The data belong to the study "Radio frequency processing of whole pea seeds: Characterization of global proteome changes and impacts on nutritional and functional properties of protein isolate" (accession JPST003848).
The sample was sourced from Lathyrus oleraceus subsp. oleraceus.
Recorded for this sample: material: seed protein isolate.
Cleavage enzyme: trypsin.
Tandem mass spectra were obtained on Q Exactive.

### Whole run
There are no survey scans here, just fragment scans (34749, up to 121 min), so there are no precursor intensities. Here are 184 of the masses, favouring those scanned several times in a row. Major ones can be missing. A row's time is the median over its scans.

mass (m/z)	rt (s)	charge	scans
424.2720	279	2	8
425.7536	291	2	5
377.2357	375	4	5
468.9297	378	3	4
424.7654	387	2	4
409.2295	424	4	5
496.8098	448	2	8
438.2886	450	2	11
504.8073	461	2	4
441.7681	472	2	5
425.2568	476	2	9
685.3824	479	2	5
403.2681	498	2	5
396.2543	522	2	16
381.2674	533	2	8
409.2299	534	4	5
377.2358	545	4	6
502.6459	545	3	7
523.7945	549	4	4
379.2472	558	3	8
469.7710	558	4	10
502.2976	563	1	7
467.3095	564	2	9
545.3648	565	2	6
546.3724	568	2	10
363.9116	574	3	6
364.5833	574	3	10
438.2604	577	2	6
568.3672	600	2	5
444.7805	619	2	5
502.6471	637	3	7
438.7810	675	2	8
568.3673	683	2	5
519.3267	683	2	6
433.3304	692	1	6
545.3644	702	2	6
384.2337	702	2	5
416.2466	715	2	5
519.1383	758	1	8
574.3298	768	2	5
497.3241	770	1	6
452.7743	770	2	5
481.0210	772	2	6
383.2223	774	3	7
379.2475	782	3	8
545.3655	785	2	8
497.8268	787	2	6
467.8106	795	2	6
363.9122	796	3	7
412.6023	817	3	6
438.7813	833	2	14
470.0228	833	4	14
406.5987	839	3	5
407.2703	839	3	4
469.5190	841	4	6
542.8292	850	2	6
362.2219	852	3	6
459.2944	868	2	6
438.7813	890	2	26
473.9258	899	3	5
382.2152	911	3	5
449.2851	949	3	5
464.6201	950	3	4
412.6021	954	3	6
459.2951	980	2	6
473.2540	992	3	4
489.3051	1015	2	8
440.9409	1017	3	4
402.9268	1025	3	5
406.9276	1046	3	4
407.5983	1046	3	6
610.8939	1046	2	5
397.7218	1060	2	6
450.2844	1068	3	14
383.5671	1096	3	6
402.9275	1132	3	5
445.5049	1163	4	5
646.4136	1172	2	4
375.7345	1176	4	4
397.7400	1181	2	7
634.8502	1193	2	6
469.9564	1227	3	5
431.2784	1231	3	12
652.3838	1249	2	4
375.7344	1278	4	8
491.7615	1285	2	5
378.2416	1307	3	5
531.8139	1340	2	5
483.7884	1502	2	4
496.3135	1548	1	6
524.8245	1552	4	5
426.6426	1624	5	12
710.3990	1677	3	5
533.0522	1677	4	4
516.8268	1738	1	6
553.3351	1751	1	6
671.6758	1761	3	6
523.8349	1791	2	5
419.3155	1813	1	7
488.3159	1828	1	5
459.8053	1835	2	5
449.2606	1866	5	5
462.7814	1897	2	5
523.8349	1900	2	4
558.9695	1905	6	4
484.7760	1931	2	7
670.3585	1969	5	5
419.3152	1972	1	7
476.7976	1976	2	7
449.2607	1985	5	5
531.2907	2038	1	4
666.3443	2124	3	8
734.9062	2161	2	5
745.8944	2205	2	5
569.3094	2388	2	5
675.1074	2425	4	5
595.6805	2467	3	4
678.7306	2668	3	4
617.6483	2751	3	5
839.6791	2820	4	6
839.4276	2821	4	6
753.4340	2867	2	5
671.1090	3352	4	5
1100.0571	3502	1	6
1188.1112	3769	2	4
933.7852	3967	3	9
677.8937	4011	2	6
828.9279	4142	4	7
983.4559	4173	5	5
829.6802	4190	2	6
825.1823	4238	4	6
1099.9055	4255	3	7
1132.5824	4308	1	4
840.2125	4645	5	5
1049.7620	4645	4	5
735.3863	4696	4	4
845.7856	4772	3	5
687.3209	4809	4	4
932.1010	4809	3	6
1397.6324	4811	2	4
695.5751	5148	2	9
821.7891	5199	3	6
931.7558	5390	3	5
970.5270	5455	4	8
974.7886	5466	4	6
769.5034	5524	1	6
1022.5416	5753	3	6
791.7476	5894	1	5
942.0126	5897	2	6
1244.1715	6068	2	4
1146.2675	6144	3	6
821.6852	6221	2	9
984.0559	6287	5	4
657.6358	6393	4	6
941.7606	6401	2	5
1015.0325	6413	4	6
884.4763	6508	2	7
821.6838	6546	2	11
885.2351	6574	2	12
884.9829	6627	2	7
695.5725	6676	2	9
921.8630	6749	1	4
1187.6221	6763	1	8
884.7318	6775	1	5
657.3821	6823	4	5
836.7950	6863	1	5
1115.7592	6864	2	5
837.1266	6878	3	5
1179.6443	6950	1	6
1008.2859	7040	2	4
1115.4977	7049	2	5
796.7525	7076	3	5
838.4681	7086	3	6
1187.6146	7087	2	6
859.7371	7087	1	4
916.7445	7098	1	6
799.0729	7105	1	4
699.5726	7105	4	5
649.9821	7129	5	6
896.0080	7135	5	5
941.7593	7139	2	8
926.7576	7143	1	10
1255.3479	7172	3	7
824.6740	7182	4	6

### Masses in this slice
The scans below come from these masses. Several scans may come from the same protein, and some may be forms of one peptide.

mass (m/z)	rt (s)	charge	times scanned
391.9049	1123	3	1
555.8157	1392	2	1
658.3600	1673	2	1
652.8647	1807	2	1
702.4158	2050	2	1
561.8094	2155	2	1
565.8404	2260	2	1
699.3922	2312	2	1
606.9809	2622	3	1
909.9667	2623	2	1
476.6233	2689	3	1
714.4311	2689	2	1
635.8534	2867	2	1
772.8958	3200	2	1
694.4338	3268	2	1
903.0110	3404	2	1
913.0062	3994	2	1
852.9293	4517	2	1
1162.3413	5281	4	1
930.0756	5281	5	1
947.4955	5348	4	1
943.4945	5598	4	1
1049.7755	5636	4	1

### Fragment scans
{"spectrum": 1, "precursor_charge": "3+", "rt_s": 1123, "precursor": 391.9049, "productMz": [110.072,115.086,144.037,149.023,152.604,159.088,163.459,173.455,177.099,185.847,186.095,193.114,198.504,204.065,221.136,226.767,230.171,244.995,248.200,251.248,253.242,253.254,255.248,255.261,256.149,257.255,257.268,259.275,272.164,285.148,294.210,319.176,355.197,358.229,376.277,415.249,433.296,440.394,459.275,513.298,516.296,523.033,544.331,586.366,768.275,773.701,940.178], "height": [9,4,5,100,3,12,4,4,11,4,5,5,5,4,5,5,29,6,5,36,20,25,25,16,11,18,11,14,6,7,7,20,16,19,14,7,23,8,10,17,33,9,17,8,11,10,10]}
Likeliest peptide: (tmt)-QTGPQGK(tmt)
Posterior probability: 95%
Source protein: Succinate--CoA ligase [ADP-forming] subunit beta, mitochondrial (KIW84_061735, A0A9D4W4K5)
Annotated peaks:
  230.171 whole tag
  358.229 b1
  376.277 y1
  433.296 y2
  459.275 b2
  516.296 b3
  544.331 y3-NH3

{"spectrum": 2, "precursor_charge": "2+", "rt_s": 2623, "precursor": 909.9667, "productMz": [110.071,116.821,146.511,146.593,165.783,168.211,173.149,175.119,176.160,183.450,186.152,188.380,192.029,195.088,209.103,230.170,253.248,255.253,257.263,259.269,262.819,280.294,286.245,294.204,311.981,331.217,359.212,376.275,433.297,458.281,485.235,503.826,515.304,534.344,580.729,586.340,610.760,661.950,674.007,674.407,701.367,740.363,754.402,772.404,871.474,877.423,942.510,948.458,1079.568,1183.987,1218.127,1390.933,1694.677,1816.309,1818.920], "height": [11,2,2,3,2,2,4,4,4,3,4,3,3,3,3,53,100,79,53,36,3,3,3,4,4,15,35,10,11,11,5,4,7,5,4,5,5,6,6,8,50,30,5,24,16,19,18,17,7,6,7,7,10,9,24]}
Likeliest peptide: [+229.1629]-EVGADAVAHGC[+45.9877]TGK[+229.1629]
Posterior probability: 90%
Source protein: argininosuccinate synthase (KIW84_042023, A0A9D4XBQ5)
Annotated peaks:
  110.071 Imm-H
  230.170 whole tag
  331.217 a1
  359.212 b1
  376.275 y1
  433.297 y2
  458.281 b2
  515.304 b3
  534.344 y3
  586.340 b4
  701.367 b5
  740.363 y5
  772.404 b6
  871.474 b7
  877.423 y6
  942.510 b8
  948.458 y7
  1079.568 b9
  1818.920 precursor

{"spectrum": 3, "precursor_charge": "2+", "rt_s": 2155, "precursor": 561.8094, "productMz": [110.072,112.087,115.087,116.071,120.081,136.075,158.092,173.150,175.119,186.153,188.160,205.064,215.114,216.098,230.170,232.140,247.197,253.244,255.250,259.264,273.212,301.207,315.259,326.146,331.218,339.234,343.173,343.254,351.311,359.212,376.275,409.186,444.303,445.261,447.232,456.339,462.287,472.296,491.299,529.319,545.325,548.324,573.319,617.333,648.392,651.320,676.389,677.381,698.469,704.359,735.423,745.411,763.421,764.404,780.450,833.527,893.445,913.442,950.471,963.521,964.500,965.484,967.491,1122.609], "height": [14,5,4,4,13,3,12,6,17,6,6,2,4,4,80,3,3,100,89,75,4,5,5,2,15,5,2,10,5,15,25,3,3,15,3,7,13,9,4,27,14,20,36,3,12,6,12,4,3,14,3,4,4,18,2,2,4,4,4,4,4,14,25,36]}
Likeliest peptide: (tmt)-ELGFSQGR
Posterior probability: 99%
Source protein: Fe2OG dioxygenase domain-containing protein (KIW84_061262, A0A9D4W1Y6)
Annotated peaks:
  112.087 Imm-R-NH3
  120.081 Imm-F
  158.092 y1-NH3
  175.119 y1
  215.114 y2-NH3
  230.170 whole tag
  232.140 y2
  331.218 a1
  343.173 y3-NH3
  359.212 b1
  444.303 a2
  447.232 y4
  472.296 b2
  529.319 b3
  648.392 a4
  651.320 y6
  676.389 b4
  735.423 a5
  745.411 b5-H2O
  763.421 b5
  764.404 y7
  1122.609 precursor

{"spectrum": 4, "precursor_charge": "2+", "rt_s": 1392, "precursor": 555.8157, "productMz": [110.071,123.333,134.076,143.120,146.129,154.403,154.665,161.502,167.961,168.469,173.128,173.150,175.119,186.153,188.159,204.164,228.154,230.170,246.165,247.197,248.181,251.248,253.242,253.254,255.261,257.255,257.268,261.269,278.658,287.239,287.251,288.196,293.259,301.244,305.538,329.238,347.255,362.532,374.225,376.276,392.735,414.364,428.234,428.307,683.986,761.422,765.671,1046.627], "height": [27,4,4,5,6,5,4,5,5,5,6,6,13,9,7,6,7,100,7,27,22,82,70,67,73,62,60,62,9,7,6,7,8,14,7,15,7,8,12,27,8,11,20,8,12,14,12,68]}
Likeliest peptide: unknown

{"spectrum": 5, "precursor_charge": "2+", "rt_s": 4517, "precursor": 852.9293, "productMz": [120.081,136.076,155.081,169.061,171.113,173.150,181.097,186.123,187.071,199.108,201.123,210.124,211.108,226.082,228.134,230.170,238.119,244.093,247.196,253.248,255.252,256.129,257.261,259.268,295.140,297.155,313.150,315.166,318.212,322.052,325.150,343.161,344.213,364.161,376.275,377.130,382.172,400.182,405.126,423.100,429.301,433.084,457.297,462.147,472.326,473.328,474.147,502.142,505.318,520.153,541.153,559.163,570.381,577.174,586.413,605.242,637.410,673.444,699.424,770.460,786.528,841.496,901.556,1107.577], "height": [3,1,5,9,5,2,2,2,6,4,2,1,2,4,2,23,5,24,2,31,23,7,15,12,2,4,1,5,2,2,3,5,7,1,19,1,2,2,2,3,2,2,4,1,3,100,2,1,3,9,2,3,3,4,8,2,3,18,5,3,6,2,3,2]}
Likeliest peptide: [+42.0106]-SGGVGPTGC[+45.9877]DISLPK[+229.1629]
Posterior probability: 90%
Source protein: DUF7733 domain-containing protein (KIW84_065345, A0A9D5AA18)
Annotated peaks:
  155.081 int. GP
  169.061 b2-H2O
  171.113 int. PT-CO
  181.097 int. PT-H2O
  187.071 b2
  199.108 int. PT
  201.123 int. IS
  226.082 b3-H2O
  230.170 whole tag
  238.119 int. GPT-H2O
  244.093 b3
  256.129 int. GPT
  313.150 int. GPTG
  315.166 a4
  322.052 int. GC[+45.9877]D
  325.150 b4-H2O
  343.161 b4
  376.275 y1
  382.172 b5-H2O
  400.182 b5
  405.126 int. PTGC[+45.9877]
  423.100 int. TGC[+45.9877]D
  473.328 y2
  520.153 int. PTGC[+45.9877]D
  586.413 y3
  673.444 y4
  786.528 y5
  901.556 y6
  1107.577 y8

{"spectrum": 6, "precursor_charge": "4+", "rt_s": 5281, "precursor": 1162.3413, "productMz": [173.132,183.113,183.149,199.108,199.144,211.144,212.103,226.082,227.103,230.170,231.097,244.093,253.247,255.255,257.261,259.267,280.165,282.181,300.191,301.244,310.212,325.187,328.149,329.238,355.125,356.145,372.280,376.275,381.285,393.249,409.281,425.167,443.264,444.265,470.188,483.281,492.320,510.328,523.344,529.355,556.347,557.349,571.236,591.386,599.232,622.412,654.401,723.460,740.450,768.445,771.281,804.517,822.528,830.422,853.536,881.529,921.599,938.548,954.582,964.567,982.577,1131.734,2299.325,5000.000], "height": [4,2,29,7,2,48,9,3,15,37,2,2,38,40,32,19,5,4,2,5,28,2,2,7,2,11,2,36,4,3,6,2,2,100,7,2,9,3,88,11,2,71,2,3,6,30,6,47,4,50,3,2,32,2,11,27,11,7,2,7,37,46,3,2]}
Likeliest peptide: (tmt)-VDIPNITPEENEGDDADDNEK(tmt)NDTESSIPLVVTVFK(tmt)
Posterior probability: 90%
Source protein: Mitochondrial glycoprotein (KIW84_034391, A0A9D4XZC5)
Annotated peaks:
  183.149 int. IP-CO
  199.108 int. TP
  199.144 int. VV
  211.144 int. IP
  212.103 int. PN
  226.082 int. EN-H2O
  227.103 int. PE
  230.170 whole tag
  231.097 int. TE
  244.093 int. EN
  282.181 int. VVT-H2O
  300.191 int. VVT
  301.244 a1
  310.212 int. PLV
  325.187 int. IPN
  328.149 int. TPE
  329.238 b1
  356.145 int. PEE
  376.275 y1
  409.281 int. PLVV
  444.265 b2
  470.188 int. PEEN
  510.328 int. PLVVT
  523.344 y2
  529.355 a3
  557.349 b3
  599.232 int. PEENE
  622.412 y3
  654.401 b4
  723.460 y4
  740.450 a5
  768.445 b5
  804.517 y5-H2O
  822.528 y5
  853.536 a6
  881.529 b6
  921.599 y6
  954.582 a7
  964.567 b7-H2O
  982.577 b7
  1131.734 y8

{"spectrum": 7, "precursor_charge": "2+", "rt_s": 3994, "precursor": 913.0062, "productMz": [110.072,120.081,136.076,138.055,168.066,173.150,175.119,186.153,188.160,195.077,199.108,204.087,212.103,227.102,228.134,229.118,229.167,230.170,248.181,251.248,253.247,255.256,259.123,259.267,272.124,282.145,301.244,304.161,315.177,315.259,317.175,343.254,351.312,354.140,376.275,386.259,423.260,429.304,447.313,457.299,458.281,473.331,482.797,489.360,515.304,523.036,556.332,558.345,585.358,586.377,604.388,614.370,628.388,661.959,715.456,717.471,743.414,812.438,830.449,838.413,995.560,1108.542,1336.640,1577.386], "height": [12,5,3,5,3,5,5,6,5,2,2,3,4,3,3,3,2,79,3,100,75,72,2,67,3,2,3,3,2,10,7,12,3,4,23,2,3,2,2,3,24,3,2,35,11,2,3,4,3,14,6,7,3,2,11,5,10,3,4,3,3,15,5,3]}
Likeliest peptide: (tmt)-LDGVESYDIDLK(tmt)
Posterior probability: 99%
Source protein: HMA domain-containing protein (KIW84_064817, A0A9D4WDN4)
Annotated peaks:
  136.076 Imm-Y
  230.170 whole tag
  272.124 int. DGV
  315.259 a1
  343.254 b1
  376.275 y1
  458.281 b2
  489.360 y2
  515.304 b3
  586.377 y3-H2O
  604.388 y3
  614.370 b4
  717.471 y4
  743.414 b5
  812.438 b6-H2O
  830.449 b6
  995.560 y6
  1108.542 b8
  1336.640 b10

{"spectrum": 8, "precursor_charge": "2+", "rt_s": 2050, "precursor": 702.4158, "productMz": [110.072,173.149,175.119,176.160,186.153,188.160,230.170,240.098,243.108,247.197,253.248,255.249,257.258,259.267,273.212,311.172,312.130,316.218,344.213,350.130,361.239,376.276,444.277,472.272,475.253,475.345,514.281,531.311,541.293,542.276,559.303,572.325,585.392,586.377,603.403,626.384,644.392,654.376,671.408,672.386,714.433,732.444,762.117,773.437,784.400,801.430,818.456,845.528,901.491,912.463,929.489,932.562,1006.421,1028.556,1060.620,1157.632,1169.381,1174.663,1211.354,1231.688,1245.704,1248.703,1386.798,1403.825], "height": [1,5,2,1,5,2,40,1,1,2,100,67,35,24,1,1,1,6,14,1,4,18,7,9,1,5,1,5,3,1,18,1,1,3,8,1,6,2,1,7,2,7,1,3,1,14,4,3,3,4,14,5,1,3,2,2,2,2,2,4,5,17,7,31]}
Likeliest peptide: (tmt)-NQSIEQVK(tmt)
Posterior probability: 99%
Source protein: Succinate--CoA ligase [ADP-forming] subunit beta, mitochondrial (KIW84_061735, A0A9D4W4K5)
Annotated peaks:
  230.170 whole tag
  316.218 a1
  344.213 b1
  376.276 y1
  444.277 a2
  472.272 b2
  475.345 y2
  531.311 a3
  541.293 b3-H2O
  542.276 b3-NH3
  559.303 b3
  585.392 y3-H2O
  586.377 y3-NH3
  603.403 y3
  644.392 a4
  654.376 b4-H2O
  672.386 b4
  714.433 y4-H2O
  732.444 y4
  773.437 a5
  784.400 b5-NH3
  801.430 b5
  845.528 y5
  901.491 a6
  912.463 b6-NH3
  929.489 b6
  932.562 y6
  1028.556 b7
  1060.620 y7
  1403.825 precursor

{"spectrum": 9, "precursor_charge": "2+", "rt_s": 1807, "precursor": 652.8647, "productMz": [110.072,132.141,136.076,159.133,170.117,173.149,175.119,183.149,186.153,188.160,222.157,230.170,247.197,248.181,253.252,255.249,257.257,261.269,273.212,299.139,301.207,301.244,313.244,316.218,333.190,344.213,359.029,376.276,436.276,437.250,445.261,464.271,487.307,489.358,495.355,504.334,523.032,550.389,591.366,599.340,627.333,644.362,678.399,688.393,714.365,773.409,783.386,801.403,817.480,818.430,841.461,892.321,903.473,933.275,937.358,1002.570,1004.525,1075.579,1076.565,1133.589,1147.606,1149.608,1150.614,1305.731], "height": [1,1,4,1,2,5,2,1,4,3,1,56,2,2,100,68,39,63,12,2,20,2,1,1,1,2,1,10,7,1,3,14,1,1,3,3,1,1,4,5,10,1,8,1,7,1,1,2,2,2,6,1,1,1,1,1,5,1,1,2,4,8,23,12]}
Likeliest peptide: (tmt)-AYYSSQK(tmt)
Posterior probability: 99%
Source protein: DUF7733 domain-containing protein (KIW84_065345, A0A9D5AA18)
Annotated peaks:
  136.076 Imm-Y
  230.170 whole tag
  273.212 a1
  301.207 b1
  376.276 y1
  436.276 a2
  464.271 b2
  487.307 y2-NH3
  504.334 y2
  591.366 y3
  599.340 a3
  627.333 b3
  678.399 y4
  714.365 b4
  783.386 b5-H2O
  801.403 b5
  841.461 y5
  1004.525 y6

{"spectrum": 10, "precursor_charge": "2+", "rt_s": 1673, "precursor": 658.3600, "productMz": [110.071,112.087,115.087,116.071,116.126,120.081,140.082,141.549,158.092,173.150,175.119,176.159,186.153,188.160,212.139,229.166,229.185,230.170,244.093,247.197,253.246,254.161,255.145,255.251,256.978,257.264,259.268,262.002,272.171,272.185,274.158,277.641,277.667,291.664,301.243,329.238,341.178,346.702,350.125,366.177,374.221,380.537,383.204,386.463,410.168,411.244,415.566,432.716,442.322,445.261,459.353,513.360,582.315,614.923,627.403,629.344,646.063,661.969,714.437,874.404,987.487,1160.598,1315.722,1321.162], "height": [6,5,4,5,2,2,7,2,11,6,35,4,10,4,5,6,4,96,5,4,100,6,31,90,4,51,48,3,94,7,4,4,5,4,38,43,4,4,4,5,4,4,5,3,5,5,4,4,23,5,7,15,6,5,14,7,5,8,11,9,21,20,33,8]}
Likeliest peptide: (tmt)-VLANSSNEPR
Posterior probability: 99%
Source protein: Fe2OG dioxygenase domain-containing protein (KIW84_061262, A0A9D4W1Y6)
Annotated peaks:
  112.087 Imm-R-NH3
  158.092 y1-NH3
  175.119 y1
  230.170 whole tag
  254.161 y2-H2O
  255.145 y2-NH3
  272.171 y2
  301.243 a1
  329.238 b1
  383.204 y3-H2O
  442.322 b2
  513.360 b3
  627.403 b4
  714.437 b5
  874.404 y8
  987.487 y9
  1315.722 precursor

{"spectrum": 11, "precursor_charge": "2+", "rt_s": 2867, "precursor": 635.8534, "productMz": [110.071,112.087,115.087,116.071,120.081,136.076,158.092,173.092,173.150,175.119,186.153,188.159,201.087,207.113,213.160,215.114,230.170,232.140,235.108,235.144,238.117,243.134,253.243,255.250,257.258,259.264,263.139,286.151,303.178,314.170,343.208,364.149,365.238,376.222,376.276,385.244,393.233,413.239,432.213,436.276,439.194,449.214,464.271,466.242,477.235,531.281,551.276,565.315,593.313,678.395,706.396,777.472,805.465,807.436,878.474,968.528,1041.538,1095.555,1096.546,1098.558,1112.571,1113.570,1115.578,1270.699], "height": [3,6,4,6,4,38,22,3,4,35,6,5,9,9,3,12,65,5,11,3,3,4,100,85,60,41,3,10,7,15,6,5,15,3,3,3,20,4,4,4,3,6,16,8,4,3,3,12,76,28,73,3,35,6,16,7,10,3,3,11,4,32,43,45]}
Likeliest peptide: (tmt)-YAELVYAGR
Posterior probability: 99%
Source protein: argininosuccinate synthase (KIW84_042023, A0A9D4XBQ5)
Annotated peaks:
  112.087 Imm-R-NH3
  136.076 Imm-Y
  158.092 y1-NH3
  173.092 int. AE-CO
  175.119 y1
  201.087 int. AE
  207.113 int. YA-CO
  213.160 int. LV
  215.114 y2-NH3
  230.170 whole tag
  232.140 y2
  235.108 int. YA
  235.144 int. VY-CO
  243.134 int. EL
  263.139 int. VY
  286.151 y3-NH3
  303.178 y3
  314.170 int. AEL
  365.238 a1
  376.222 int. LVY
  393.233 b1
  413.239 int. AELV
  436.276 a2
  449.214 y4-NH3
  464.271 b2
  466.242 y4
  565.315 y5
  593.313 b3
  678.395 y6
  706.396 b4
  777.472 a5
  805.465 b5
  807.436 y7
  878.474 y8
  968.528 b6
  1270.699 precursor

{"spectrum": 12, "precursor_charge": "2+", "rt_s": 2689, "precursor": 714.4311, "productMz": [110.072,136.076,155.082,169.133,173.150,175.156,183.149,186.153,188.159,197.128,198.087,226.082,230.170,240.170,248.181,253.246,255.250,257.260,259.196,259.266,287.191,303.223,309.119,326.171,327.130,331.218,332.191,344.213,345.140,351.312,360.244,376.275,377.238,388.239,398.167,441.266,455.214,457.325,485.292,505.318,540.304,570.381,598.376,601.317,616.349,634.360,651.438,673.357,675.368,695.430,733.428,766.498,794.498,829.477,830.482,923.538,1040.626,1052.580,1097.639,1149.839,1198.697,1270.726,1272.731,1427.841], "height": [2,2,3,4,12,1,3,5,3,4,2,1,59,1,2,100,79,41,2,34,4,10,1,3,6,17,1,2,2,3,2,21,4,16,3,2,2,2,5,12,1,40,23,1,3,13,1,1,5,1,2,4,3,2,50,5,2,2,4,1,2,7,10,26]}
Likeliest peptide: (tmt)-TGPIPVEEK(tmt)
Posterior probability: 99%
Source protein: Fe2OG dioxygenase domain-containing protein (KIW84_061262, A0A9D4W1Y6)
Annotated peaks:
  230.170 whole tag
  303.223 a1
  326.171 int. PVE
  331.218 b1
  360.244 a2
  376.275 y1
  388.239 b2
  455.214 int. PVEE
  485.292 b3
  505.318 y2
  570.381 a4
  598.376 b4
  616.349 y3-H2O
  634.360 y3
  695.430 b5
  733.428 y4
  766.498 a6
  794.498 b6
  830.482 y5
  923.538 b7
  1040.626 y7
  1052.580 b8
  1097.639 y8
  1427.841 precursor

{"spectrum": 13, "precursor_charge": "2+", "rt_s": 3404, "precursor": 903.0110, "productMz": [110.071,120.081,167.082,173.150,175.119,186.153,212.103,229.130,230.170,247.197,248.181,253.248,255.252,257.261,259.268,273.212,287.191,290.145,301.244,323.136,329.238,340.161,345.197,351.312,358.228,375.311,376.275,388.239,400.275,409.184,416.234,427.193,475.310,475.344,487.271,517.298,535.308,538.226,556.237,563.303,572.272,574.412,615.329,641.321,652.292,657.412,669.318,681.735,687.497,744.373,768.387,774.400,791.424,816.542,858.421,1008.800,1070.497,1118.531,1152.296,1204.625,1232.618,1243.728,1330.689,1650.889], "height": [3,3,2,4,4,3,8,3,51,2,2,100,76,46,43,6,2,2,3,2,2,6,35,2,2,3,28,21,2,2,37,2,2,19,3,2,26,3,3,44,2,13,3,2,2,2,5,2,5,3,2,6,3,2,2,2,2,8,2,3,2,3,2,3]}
Likeliest peptide: (tmt)-DAFPNQSELVVK(tmt)
Posterior probability: 99%
Source protein: Succinate--CoA ligase [ADP-forming] subunit beta, mitochondrial (KIW84_061735, A0A9D4W4K5)
Annotated peaks:
  120.081 Imm-F
  230.170 whole tag
  340.161 int. PNQ
  345.197 b1
  376.275 y1
  388.239 a2
  416.234 b2
  427.193 int. PNQS
  475.344 y2
  535.308 a3
  556.237 int. PNQSE
  563.303 b3
  574.412 y3
  669.318 int. PNQSEL
  687.497 y4
  774.400 b5
  816.542 y5
  1118.531 b8
  1330.689 b10

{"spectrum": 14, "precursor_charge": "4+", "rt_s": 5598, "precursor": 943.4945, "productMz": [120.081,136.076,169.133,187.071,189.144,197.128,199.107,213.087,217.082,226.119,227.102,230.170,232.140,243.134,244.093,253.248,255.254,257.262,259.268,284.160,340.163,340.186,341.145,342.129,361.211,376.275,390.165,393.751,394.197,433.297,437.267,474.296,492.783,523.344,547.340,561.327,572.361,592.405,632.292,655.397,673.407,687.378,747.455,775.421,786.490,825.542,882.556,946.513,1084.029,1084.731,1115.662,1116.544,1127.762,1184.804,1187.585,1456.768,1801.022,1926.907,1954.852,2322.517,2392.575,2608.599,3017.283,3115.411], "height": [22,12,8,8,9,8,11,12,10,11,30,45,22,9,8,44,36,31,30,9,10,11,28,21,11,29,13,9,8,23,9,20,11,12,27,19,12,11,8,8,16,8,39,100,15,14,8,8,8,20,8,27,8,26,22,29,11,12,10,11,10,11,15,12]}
Likeliest peptide: (tmt)-MISVDPEDAPDQPEYLEIGIESGLPVSLNGK(tmt)
Posterior probability: 90%
Source protein: argininosuccinate synthase (KIW84_042023, A0A9D4XBQ5)
Annotated peaks:
  136.076 Imm-Y
  230.170 whole tag
  284.160 int. PVS
  341.145 int. PDQ
  342.129 int. DPE
  361.211 b1
  376.275 y1
  390.165 int. PEY
  433.297 y2
  474.296 b2
  547.340 y3
  561.327 b3
  632.292 int. PEYLE
  747.455 y5
  775.421 b5
  1116.544 b8
  1187.585 b9

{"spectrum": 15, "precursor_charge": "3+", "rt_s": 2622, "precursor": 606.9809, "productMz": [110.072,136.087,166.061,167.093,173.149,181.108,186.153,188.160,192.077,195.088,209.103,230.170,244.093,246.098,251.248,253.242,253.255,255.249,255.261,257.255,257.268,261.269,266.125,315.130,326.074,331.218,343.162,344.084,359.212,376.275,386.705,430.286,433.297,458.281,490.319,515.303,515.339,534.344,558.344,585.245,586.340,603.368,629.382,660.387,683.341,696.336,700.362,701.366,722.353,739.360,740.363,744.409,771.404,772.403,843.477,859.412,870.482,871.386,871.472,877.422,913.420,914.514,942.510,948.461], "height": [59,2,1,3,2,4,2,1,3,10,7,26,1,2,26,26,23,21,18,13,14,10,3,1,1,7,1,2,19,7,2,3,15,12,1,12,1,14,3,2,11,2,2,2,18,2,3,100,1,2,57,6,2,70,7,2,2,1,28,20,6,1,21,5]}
Same neutral mass as scan 2, at another charge and at about the same time. The peaks in common include that scan's b7, b8, y1, y2, y3, y5, y6 and y7.
Likeliest peptide: [+229.1629]-EVGADAVAHGC[+45.9877]TGK[+229.1629]
Posterior probability: 90%
Source protein: argininosuccinate synthase (KIW84_042023, A0A9D4XBQ5)
Annotated peaks:
  110.072 Imm-H
  167.093 int. HG-CO
  181.108 int. AH-CO
  195.088 int. HG
  209.103 int. AH
  230.170 whole tag
  244.093 int. GAD
  266.125 int. AHG
  315.130 int. GADA
  331.218 a1
  343.162 int. VGAD
  344.084 int. HGC[+45.9877]
  359.212 b1
  376.275 y1
  430.286 a2
  433.297 y2
  458.281 b2
  515.303 b3
  534.344 y3
  558.344 a4
  586.340 b4
  683.341 y4
  701.366 b5
  722.353 y5-H2O
  740.363 y5
  744.409 a6
  772.403 b6
  843.477 a7
  859.412 y6-H2O
  871.472 b7
  877.422 y6
  914.514 a8
  942.510 b8
  948.461 y7

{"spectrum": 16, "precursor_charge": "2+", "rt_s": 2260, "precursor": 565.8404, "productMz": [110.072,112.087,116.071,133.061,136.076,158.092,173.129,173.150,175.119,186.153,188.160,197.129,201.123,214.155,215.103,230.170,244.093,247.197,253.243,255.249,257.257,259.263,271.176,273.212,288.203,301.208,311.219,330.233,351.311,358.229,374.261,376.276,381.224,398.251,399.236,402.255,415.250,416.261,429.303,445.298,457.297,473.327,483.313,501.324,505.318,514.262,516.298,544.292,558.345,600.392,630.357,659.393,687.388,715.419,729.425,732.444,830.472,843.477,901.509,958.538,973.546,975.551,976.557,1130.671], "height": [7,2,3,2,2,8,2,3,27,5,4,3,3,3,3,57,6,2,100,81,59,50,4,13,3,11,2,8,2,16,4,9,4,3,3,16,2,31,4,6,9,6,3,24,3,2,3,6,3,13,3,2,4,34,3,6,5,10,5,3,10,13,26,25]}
Likeliest peptide: (tmt)-ATVVDQIR
Posterior probability: 99%
Source protein: Fe2OG dioxygenase domain-containing protein (KIW84_061262, A0A9D4W1Y6)
Annotated peaks:
  112.087 Imm-R-NH3
  158.092 y1-NH3
  175.119 y1
  230.170 whole tag
  271.176 y2-NH3
  273.212 a1
  288.203 y2
  301.208 b1
  374.261 a2
  398.251 y3-H2O
  399.236 y3-NH3
  402.255 b2
  416.261 y3
  473.327 a3
  483.313 b3-H2O
  501.324 b3
  514.262 y4-NH3
  600.392 b4
  630.357 y5
  715.419 b5
  729.425 y6
  830.472 y7
  843.477 b6
  1130.671 precursor

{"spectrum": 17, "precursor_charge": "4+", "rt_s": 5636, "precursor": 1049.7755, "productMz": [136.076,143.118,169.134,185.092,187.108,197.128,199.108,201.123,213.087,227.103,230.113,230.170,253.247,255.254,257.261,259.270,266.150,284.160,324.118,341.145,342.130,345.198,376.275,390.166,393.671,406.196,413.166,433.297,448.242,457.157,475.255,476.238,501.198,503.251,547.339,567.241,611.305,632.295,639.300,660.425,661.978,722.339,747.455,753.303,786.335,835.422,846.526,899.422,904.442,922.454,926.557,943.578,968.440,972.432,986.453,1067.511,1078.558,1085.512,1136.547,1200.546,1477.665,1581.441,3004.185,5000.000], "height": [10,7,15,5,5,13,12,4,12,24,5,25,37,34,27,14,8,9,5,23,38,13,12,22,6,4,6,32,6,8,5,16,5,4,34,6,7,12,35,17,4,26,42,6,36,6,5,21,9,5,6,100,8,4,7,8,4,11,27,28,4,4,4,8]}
Relative to scan 14, the neutral mass is about 425.12 Da heavier. Recurring here: scan 14's y1, y2, y3 and y5. Shifted by that mass: that scan's b1 to 786.335 (b4 here), b2 to 899.422 (b5 here), b3 to 986.453 (b6 here), b5 to 1200.546 (b8 here).
Likeliest peptide: (tmt)-DMYM(ox)ISVDPEDAPDQPEYLEIGIESGLPVSLNGK(tmt)
Posterior probability: 90%
Source protein: argininosuccinate synthase (KIW84_042023, A0A9D4XBQ5)
Annotated peaks:
  136.076 Imm-Y
  169.134 int. PV-CO
  185.092 int. DP-CO
  187.108 int. SV
  197.128 int. PV
  199.108 int. PE-CO
  201.123 int. IS
  213.087 int. DP
  227.103 int. PE
  230.170 whole tag
  266.150 int. PVS-H2O
  284.160 int. PVS
  324.118 int. DPE-H2O
  341.145 int. PDQ
  342.130 int. DPE
  345.198 b1
  376.275 y1
  390.166 int. PEY
  406.196 int. EYL
  413.166 int. PEDA
  433.297 y2
  448.242 a2
  457.157 int. DPED
  476.238 b2
  503.251 int. PEYL
  547.339 y3
  567.241 int. PDQPE
  611.305 a3
  632.295 int. PEYLE
  639.300 b3
  660.425 y4
  722.339 b4-CH4SO
  747.455 y5
  786.335 b4
  835.422 b5-CH4SO
  846.526 y6
  899.422 b5
  922.454 b6-CH4SO
  926.557 y7-NH3
  943.578 y7
  968.440 b6-H2O
  986.453 b6
  1067.511 b7-H2O
  1085.512 b7
  1136.547 b8-CH4SO
  1200.546 b8
  1477.665 b11-CH4SO

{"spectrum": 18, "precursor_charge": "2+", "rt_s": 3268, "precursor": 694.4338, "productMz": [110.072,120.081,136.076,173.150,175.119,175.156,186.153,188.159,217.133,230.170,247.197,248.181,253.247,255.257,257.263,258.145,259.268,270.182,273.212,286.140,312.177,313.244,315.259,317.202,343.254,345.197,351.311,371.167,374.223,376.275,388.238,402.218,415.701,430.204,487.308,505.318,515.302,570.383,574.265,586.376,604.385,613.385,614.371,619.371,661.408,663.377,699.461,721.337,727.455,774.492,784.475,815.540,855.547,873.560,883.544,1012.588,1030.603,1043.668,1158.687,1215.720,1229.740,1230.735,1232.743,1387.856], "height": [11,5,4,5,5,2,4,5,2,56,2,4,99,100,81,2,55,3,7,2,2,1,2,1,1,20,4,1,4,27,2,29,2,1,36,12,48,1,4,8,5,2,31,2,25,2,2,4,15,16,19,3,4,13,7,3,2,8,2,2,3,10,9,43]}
Likeliest peptide: (tmt)-DGIVLGVEK(tmt)
Posterior probability: 99%
Source protein: Proteasome subunit alpha type (KIW84_012258, A0A9D5BHA0)
Annotated peaks:
  230.170 whole tag
  270.182 int. GIV
  286.140 int. GVE
  317.202 a1
  345.197 b1
  374.223 a2
  376.275 y1
  402.218 b2
  487.308 a3
  505.318 y2
  515.302 b3
  586.376 y3-H2O
  604.385 y3
  614.371 b4
  661.408 y4
  699.461 a5
  727.455 b5
  774.492 y5
  784.475 b6
  855.547 y6-H2O
  873.560 y6
  883.544 b7
  1012.588 b8
  1043.668 y8
  1387.856 precursor

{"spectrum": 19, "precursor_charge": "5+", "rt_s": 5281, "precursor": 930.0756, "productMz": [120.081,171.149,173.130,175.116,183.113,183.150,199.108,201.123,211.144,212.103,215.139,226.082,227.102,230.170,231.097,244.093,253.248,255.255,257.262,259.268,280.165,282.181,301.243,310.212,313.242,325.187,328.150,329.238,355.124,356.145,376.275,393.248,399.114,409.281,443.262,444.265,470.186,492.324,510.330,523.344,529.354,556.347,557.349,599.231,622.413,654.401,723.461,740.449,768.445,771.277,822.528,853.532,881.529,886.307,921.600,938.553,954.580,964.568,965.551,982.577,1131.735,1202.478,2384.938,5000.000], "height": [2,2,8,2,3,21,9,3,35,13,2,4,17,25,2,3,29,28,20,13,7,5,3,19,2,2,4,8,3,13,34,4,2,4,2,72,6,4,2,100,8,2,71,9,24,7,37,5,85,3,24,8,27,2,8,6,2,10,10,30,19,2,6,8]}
Same neutral mass as scan 6, in a different charge state and at about the same time. Recurring here: scan 6's b7, y1, y2, y3, y4, y5, y6 and y8.
Likeliest peptide: (tmt)-VDIPNITPEENEGDDADDNEK(tmt)NDTESSIPLVVTVFK(tmt)
Posterior probability: 90%
Source protein: Mitochondrial glycoprotein (KIW84_034391, A0A9D4XZC5)
Annotated peaks:
  120.081 Imm-F
  173.130 int. SI-CO
  183.113 int. SI-H2O
  183.150 int. IP-CO
  199.108 int. TP
  201.123 int. SI
  211.144 int. IP
  212.103 int. PN
  215.139 int. IT
  226.082 int. EN-H2O
  227.102 int. PE
  230.170 whole tag
  231.097 int. TE
  244.093 int. EN
  301.243 a1
  310.212 int. PLV
  325.187 int. IPN
  328.150 int. TPE
  329.238 b1
  356.145 int. PEE
  376.275 y1
  409.281 int. PLVV
  444.265 b2
  470.186 int. PEEN
  510.330 int. PLVVT
  523.344 y2
  529.354 a3
  557.349 b3
  599.231 int. PEENE
  622.413 y3
  654.401 b4
  723.461 y4
  740.449 a5
  768.445 b5
  822.528 y5
  853.532 a6
  881.529 b6
  921.600 y6
  954.580 a7
  964.568 b7-H2O
  965.551 b7-NH3
  982.577 b7
  1131.735 y8

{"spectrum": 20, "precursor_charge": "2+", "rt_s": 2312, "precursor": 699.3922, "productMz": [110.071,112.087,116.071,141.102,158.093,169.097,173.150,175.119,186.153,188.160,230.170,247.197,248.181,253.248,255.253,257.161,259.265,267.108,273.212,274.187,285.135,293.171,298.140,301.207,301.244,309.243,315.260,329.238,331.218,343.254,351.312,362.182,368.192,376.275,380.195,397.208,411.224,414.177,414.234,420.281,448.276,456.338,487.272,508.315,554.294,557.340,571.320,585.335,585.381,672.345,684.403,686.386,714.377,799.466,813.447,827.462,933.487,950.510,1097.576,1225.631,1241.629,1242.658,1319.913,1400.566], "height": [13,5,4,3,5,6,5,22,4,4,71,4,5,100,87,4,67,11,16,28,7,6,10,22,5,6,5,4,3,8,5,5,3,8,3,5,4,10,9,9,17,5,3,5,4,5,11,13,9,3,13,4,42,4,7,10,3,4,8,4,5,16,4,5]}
Likeliest peptide: (tmt)-AFHELPAEVR
Posterior probability: 99%
Source protein: Fe2OG dioxygenase domain-containing protein (KIW84_061262, A0A9D4W1Y6)
Annotated peaks:
  110.071 Imm-H
  112.087 Imm-R-NH3
  158.093 y1-NH3
  175.119 y1
  230.170 whole tag
  257.161 y2-NH3
  273.212 a1
  274.187 y2
  298.140 int. PAE
  301.207 b1
  362.182 int. HEL-H2O
  380.195 int. HEL
  397.208 int. PAEV
  411.224 int. ELPA
  414.177 int. FHE
  414.234 b5²⁺
  420.281 a2
  448.276 b2
  554.294 y5-NH3
  557.340 a3
  571.320 y5
  585.335 b3
  684.403 y6
  686.386 a4
  714.377 b4
  799.466 a5
  813.447 y7
  827.462 b5
  933.487 y8-NH3
  950.510 y8
  1097.576 y9

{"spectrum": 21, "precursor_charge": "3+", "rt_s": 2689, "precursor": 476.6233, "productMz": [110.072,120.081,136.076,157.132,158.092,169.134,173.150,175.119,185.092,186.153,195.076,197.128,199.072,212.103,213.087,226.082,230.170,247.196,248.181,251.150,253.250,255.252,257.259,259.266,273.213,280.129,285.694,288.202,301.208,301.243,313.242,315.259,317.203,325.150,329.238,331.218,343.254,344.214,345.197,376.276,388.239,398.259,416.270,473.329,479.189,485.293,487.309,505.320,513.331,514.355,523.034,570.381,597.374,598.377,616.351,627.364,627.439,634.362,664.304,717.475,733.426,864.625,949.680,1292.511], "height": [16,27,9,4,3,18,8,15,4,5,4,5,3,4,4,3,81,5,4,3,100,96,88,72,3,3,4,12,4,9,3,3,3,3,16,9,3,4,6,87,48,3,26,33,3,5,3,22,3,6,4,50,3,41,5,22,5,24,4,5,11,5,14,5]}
The same neutral mass as scan 12, at another charge and at about the same time. The peaks in common include that scan's b1, b2, b3, b4, y1, y2, y3 and y4.
Likeliest peptide: (tmt)-TGPIPVEEK(tmt)
Posterior probability: 99%
Source protein: Fe2OG dioxygenase domain-containing protein (KIW84_061262, A0A9D4W1Y6)
Annotated peaks:
  230.170 whole tag
  331.218 b1
  376.276 y1
  388.239 b2
  485.293 b3
  487.309 y2-H2O
  505.320 y2
  570.381 a4
  598.377 b4
  616.351 y3-H2O
  634.362 y3
  733.426 y4

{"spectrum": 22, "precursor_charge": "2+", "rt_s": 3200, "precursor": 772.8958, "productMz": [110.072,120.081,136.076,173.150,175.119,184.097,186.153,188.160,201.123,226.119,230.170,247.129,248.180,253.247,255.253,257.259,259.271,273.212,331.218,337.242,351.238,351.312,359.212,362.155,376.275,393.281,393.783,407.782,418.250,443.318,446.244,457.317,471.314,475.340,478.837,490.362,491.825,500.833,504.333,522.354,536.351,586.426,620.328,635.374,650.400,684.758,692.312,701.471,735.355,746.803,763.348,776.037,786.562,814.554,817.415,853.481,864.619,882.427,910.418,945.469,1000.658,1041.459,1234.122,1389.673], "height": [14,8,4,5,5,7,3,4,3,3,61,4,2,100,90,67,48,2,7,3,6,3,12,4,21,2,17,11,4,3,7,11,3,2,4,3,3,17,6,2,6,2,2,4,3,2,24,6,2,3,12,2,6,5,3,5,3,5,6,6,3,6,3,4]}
Likeliest peptide: (tmt)-ESMDAFMQK(tmt)
Posterior probability: 99%
Source protein: argininosuccinate synthase (KIW84_042023, A0A9D4XBQ5)
Annotated peaks:
  120.081 Imm-F
  230.170 whole tag
  331.218 a1
  359.212 b1
  376.275 y1
  418.250 a2
  446.244 b2
  504.333 y2
  635.374 y3
  692.312 b4
  735.355 a5
  763.348 b5
  853.481 y5
  882.427 a6
  910.418 b6
  1041.459 b7

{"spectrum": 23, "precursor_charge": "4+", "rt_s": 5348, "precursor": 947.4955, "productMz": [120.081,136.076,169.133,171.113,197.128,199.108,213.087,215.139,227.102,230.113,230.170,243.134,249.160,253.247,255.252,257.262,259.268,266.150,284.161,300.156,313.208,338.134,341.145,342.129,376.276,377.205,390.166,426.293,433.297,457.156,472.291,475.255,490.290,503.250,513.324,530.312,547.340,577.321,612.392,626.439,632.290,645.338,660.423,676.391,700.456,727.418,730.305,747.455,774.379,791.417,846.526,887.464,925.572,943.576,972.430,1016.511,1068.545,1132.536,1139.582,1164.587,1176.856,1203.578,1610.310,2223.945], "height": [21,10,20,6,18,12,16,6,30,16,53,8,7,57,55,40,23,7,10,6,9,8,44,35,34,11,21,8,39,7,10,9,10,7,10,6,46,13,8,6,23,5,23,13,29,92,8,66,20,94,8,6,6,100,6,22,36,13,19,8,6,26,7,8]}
Compared with scan 14, this peptide measures about 16.00 Da heavier. The peaks in common include that scan's y1, y2, y3 and y5. Moved by the same mass: that scan's b1 to 377.205, b2 to 490.290, b3 to 577.321, b5 to 791.417, b8 to 1132.536.
Likeliest peptide: (tmt)-M(ox)ISVDPEDAPDQPEYLEIGIESGLPVSLNGK(tmt)
Posterior probability: 90%
Source protein: argininosuccinate synthase (KIW84_042023, A0A9D4XBQ5)
Annotated peaks:
  136.076 Imm-Y
  230.170 whole tag
  266.150 int. PVS-H2O
  284.161 int. PVS
  300.156 int. EIG
  341.145 int. PDQ
  342.129 int. DPE
  376.276 y1
  377.205 b1
  390.166 int. PEY
  426.293 b2-CH4SO
  433.297 y2
  457.156 int. DPED
  472.291 y7²⁺
  490.290 b2
  503.250 int. PEYL
  513.324 b3-CH4SO
  530.312 y3-NH3
  547.340 y3
  577.321 b3
  612.392 b4-CH4SO
  632.290 int. PEYLE
  660.423 y4
  676.391 b4
  727.418 b5-CH4SO
  730.305 int. PDQPEY
  747.455 y5
  791.417 b5
  846.526 y6
  925.572 y7-H2O
  943.576 y7
  1068.545 b8-CH4SO
  1132.536 b8
  1139.582 b9-CH4SO
  1203.578 b9

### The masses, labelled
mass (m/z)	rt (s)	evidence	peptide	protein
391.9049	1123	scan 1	(tmt)-QTGPQGK(tmt)	Succinate--CoA ligase [ADP-forming] subunit beta, mitochondrial (A0A9D4W4K5)
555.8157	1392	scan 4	unknown	-
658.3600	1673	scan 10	(tmt)-VLANSSNEPR	Fe2OG dioxygenase domain-containing protein (A0A9D4W1Y6)
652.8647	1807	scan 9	(tmt)-AYYSSQK(tmt)	DUF7733 domain-containing protein (A0A9D5AA18)
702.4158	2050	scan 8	(tmt)-NQSIEQVK(tmt)	Succinate--CoA ligase [ADP-forming] subunit beta, mitochondrial (A0A9D4W4K5)
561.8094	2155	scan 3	(tmt)-ELGFSQGR	Fe2OG dioxygenase domain-containing protein (A0A9D4W1Y6)
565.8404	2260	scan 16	(tmt)-ATVVDQIR	Fe2OG dioxygenase domain-containing protein (A0A9D4W1Y6)
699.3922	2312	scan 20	(tmt)-AFHELPAEVR	Fe2OG dioxygenase domain-containing protein (A0A9D4W1Y6)
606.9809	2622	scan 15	[+229.1629]-EVGADAVAHGC[+45.9877]TGK[+229.1629]	argininosuccinate synthase (A0A9D4XBQ5)
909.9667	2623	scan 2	[+229.1629]-EVGADAVAHGC[+45.9877]TGK[+229.1629]	argininosuccinate synthase (A0A9D4XBQ5)
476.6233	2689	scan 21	(tmt)-TGPIPVEEK(tmt)	Fe2OG dioxygenase domain-containing protein (A0A9D4W1Y6)
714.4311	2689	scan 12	(tmt)-TGPIPVEEK(tmt)	Fe2OG dioxygenase domain-containing protein (A0A9D4W1Y6)
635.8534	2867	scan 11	(tmt)-YAELVYAGR	argininosuccinate synthase (A0A9D4XBQ5)
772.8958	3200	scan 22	(tmt)-ESMDAFMQK(tmt)	argininosuccinate synthase (A0A9D4XBQ5)
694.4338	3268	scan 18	(tmt)-DGIVLGVEK(tmt)	Proteasome subunit alpha type (A0A9D5BHA0)
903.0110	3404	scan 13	(tmt)-DAFPNQSELVVK(tmt)	Succinate--CoA ligase [ADP-forming] subunit beta, mitochondrial (A0A9D4W4K5)
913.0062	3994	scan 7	(tmt)-LDGVESYDIDLK(tmt)	HMA domain-containing protein (A0A9D4WDN4)
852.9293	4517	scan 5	[+42.0106]-SGGVGPTGC[+45.9877]DISLPK[+229.1629]	DUF7733 domain-containing protein (A0A9D5AA18)
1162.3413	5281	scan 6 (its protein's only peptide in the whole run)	(tmt)-VDIPNITPEENEGDDADDNEK(tmt)NDTESSIPLVVTVFK(tmt)	Mitochondrial glycoprotein (A0A9D4XZC5) (rests on one peptide)
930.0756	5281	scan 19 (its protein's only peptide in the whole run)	(tmt)-VDIPNITPEENEGDDADDNEK(tmt)NDTESSIPLVVTVFK(tmt)	Mitochondrial glycoprotein (A0A9D4XZC5) (rests on one peptide)
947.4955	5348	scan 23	(tmt)-M(ox)ISVDPEDAPDQPEYLEIGIESGLPVSLNGK(tmt)	argininosuccinate synthase (A0A9D4XBQ5)
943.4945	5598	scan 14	(tmt)-MISVDPEDAPDQPEYLEIGIESGLPVSLNGK(tmt)	argininosuccinate synthase (A0A9D4XBQ5)
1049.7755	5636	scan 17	(tmt)-DMYM(ox)ISVDPEDAPDQPEYLEIGIESGLPVSLNGK(tmt)	argininosuccinate synthase (A0A9D4XBQ5)

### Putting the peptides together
- Scans 1, 8 and 13: 3 peptides of Succinate--CoA ligase [ADP-forming] subunit beta, mitochondrial (KIW84_061735, A0A9D4W4K5). These scans cover residues 64-75, 120-126 and 210-217 of its 421 residues.
- Scans 2, 11, 14, 15, 17, 22 and 23: 5 peptides of argininosuccinate synthase (KIW84_042023, A0A9D4XBQ5). These scans cover residues 186-199, 279-312, 386-394 and 401-409 of its 478 residues.
- Scans 3, 10, 12, 16, 20 and 21: 5 peptides of Fe2OG dioxygenase domain-containing protein (KIW84_061262, A0A9D4W1Y6). These scans cover residues 78-85, 115-124, 160-168, 209-216 and 296-305 of its 364 residues.
- Scans 5 and 9: 2 peptides of DUF7733 domain-containing protein (KIW84_065345, A0A9D5AA18). These scans cover residues 2-16 and 243-249 of its 251 residues.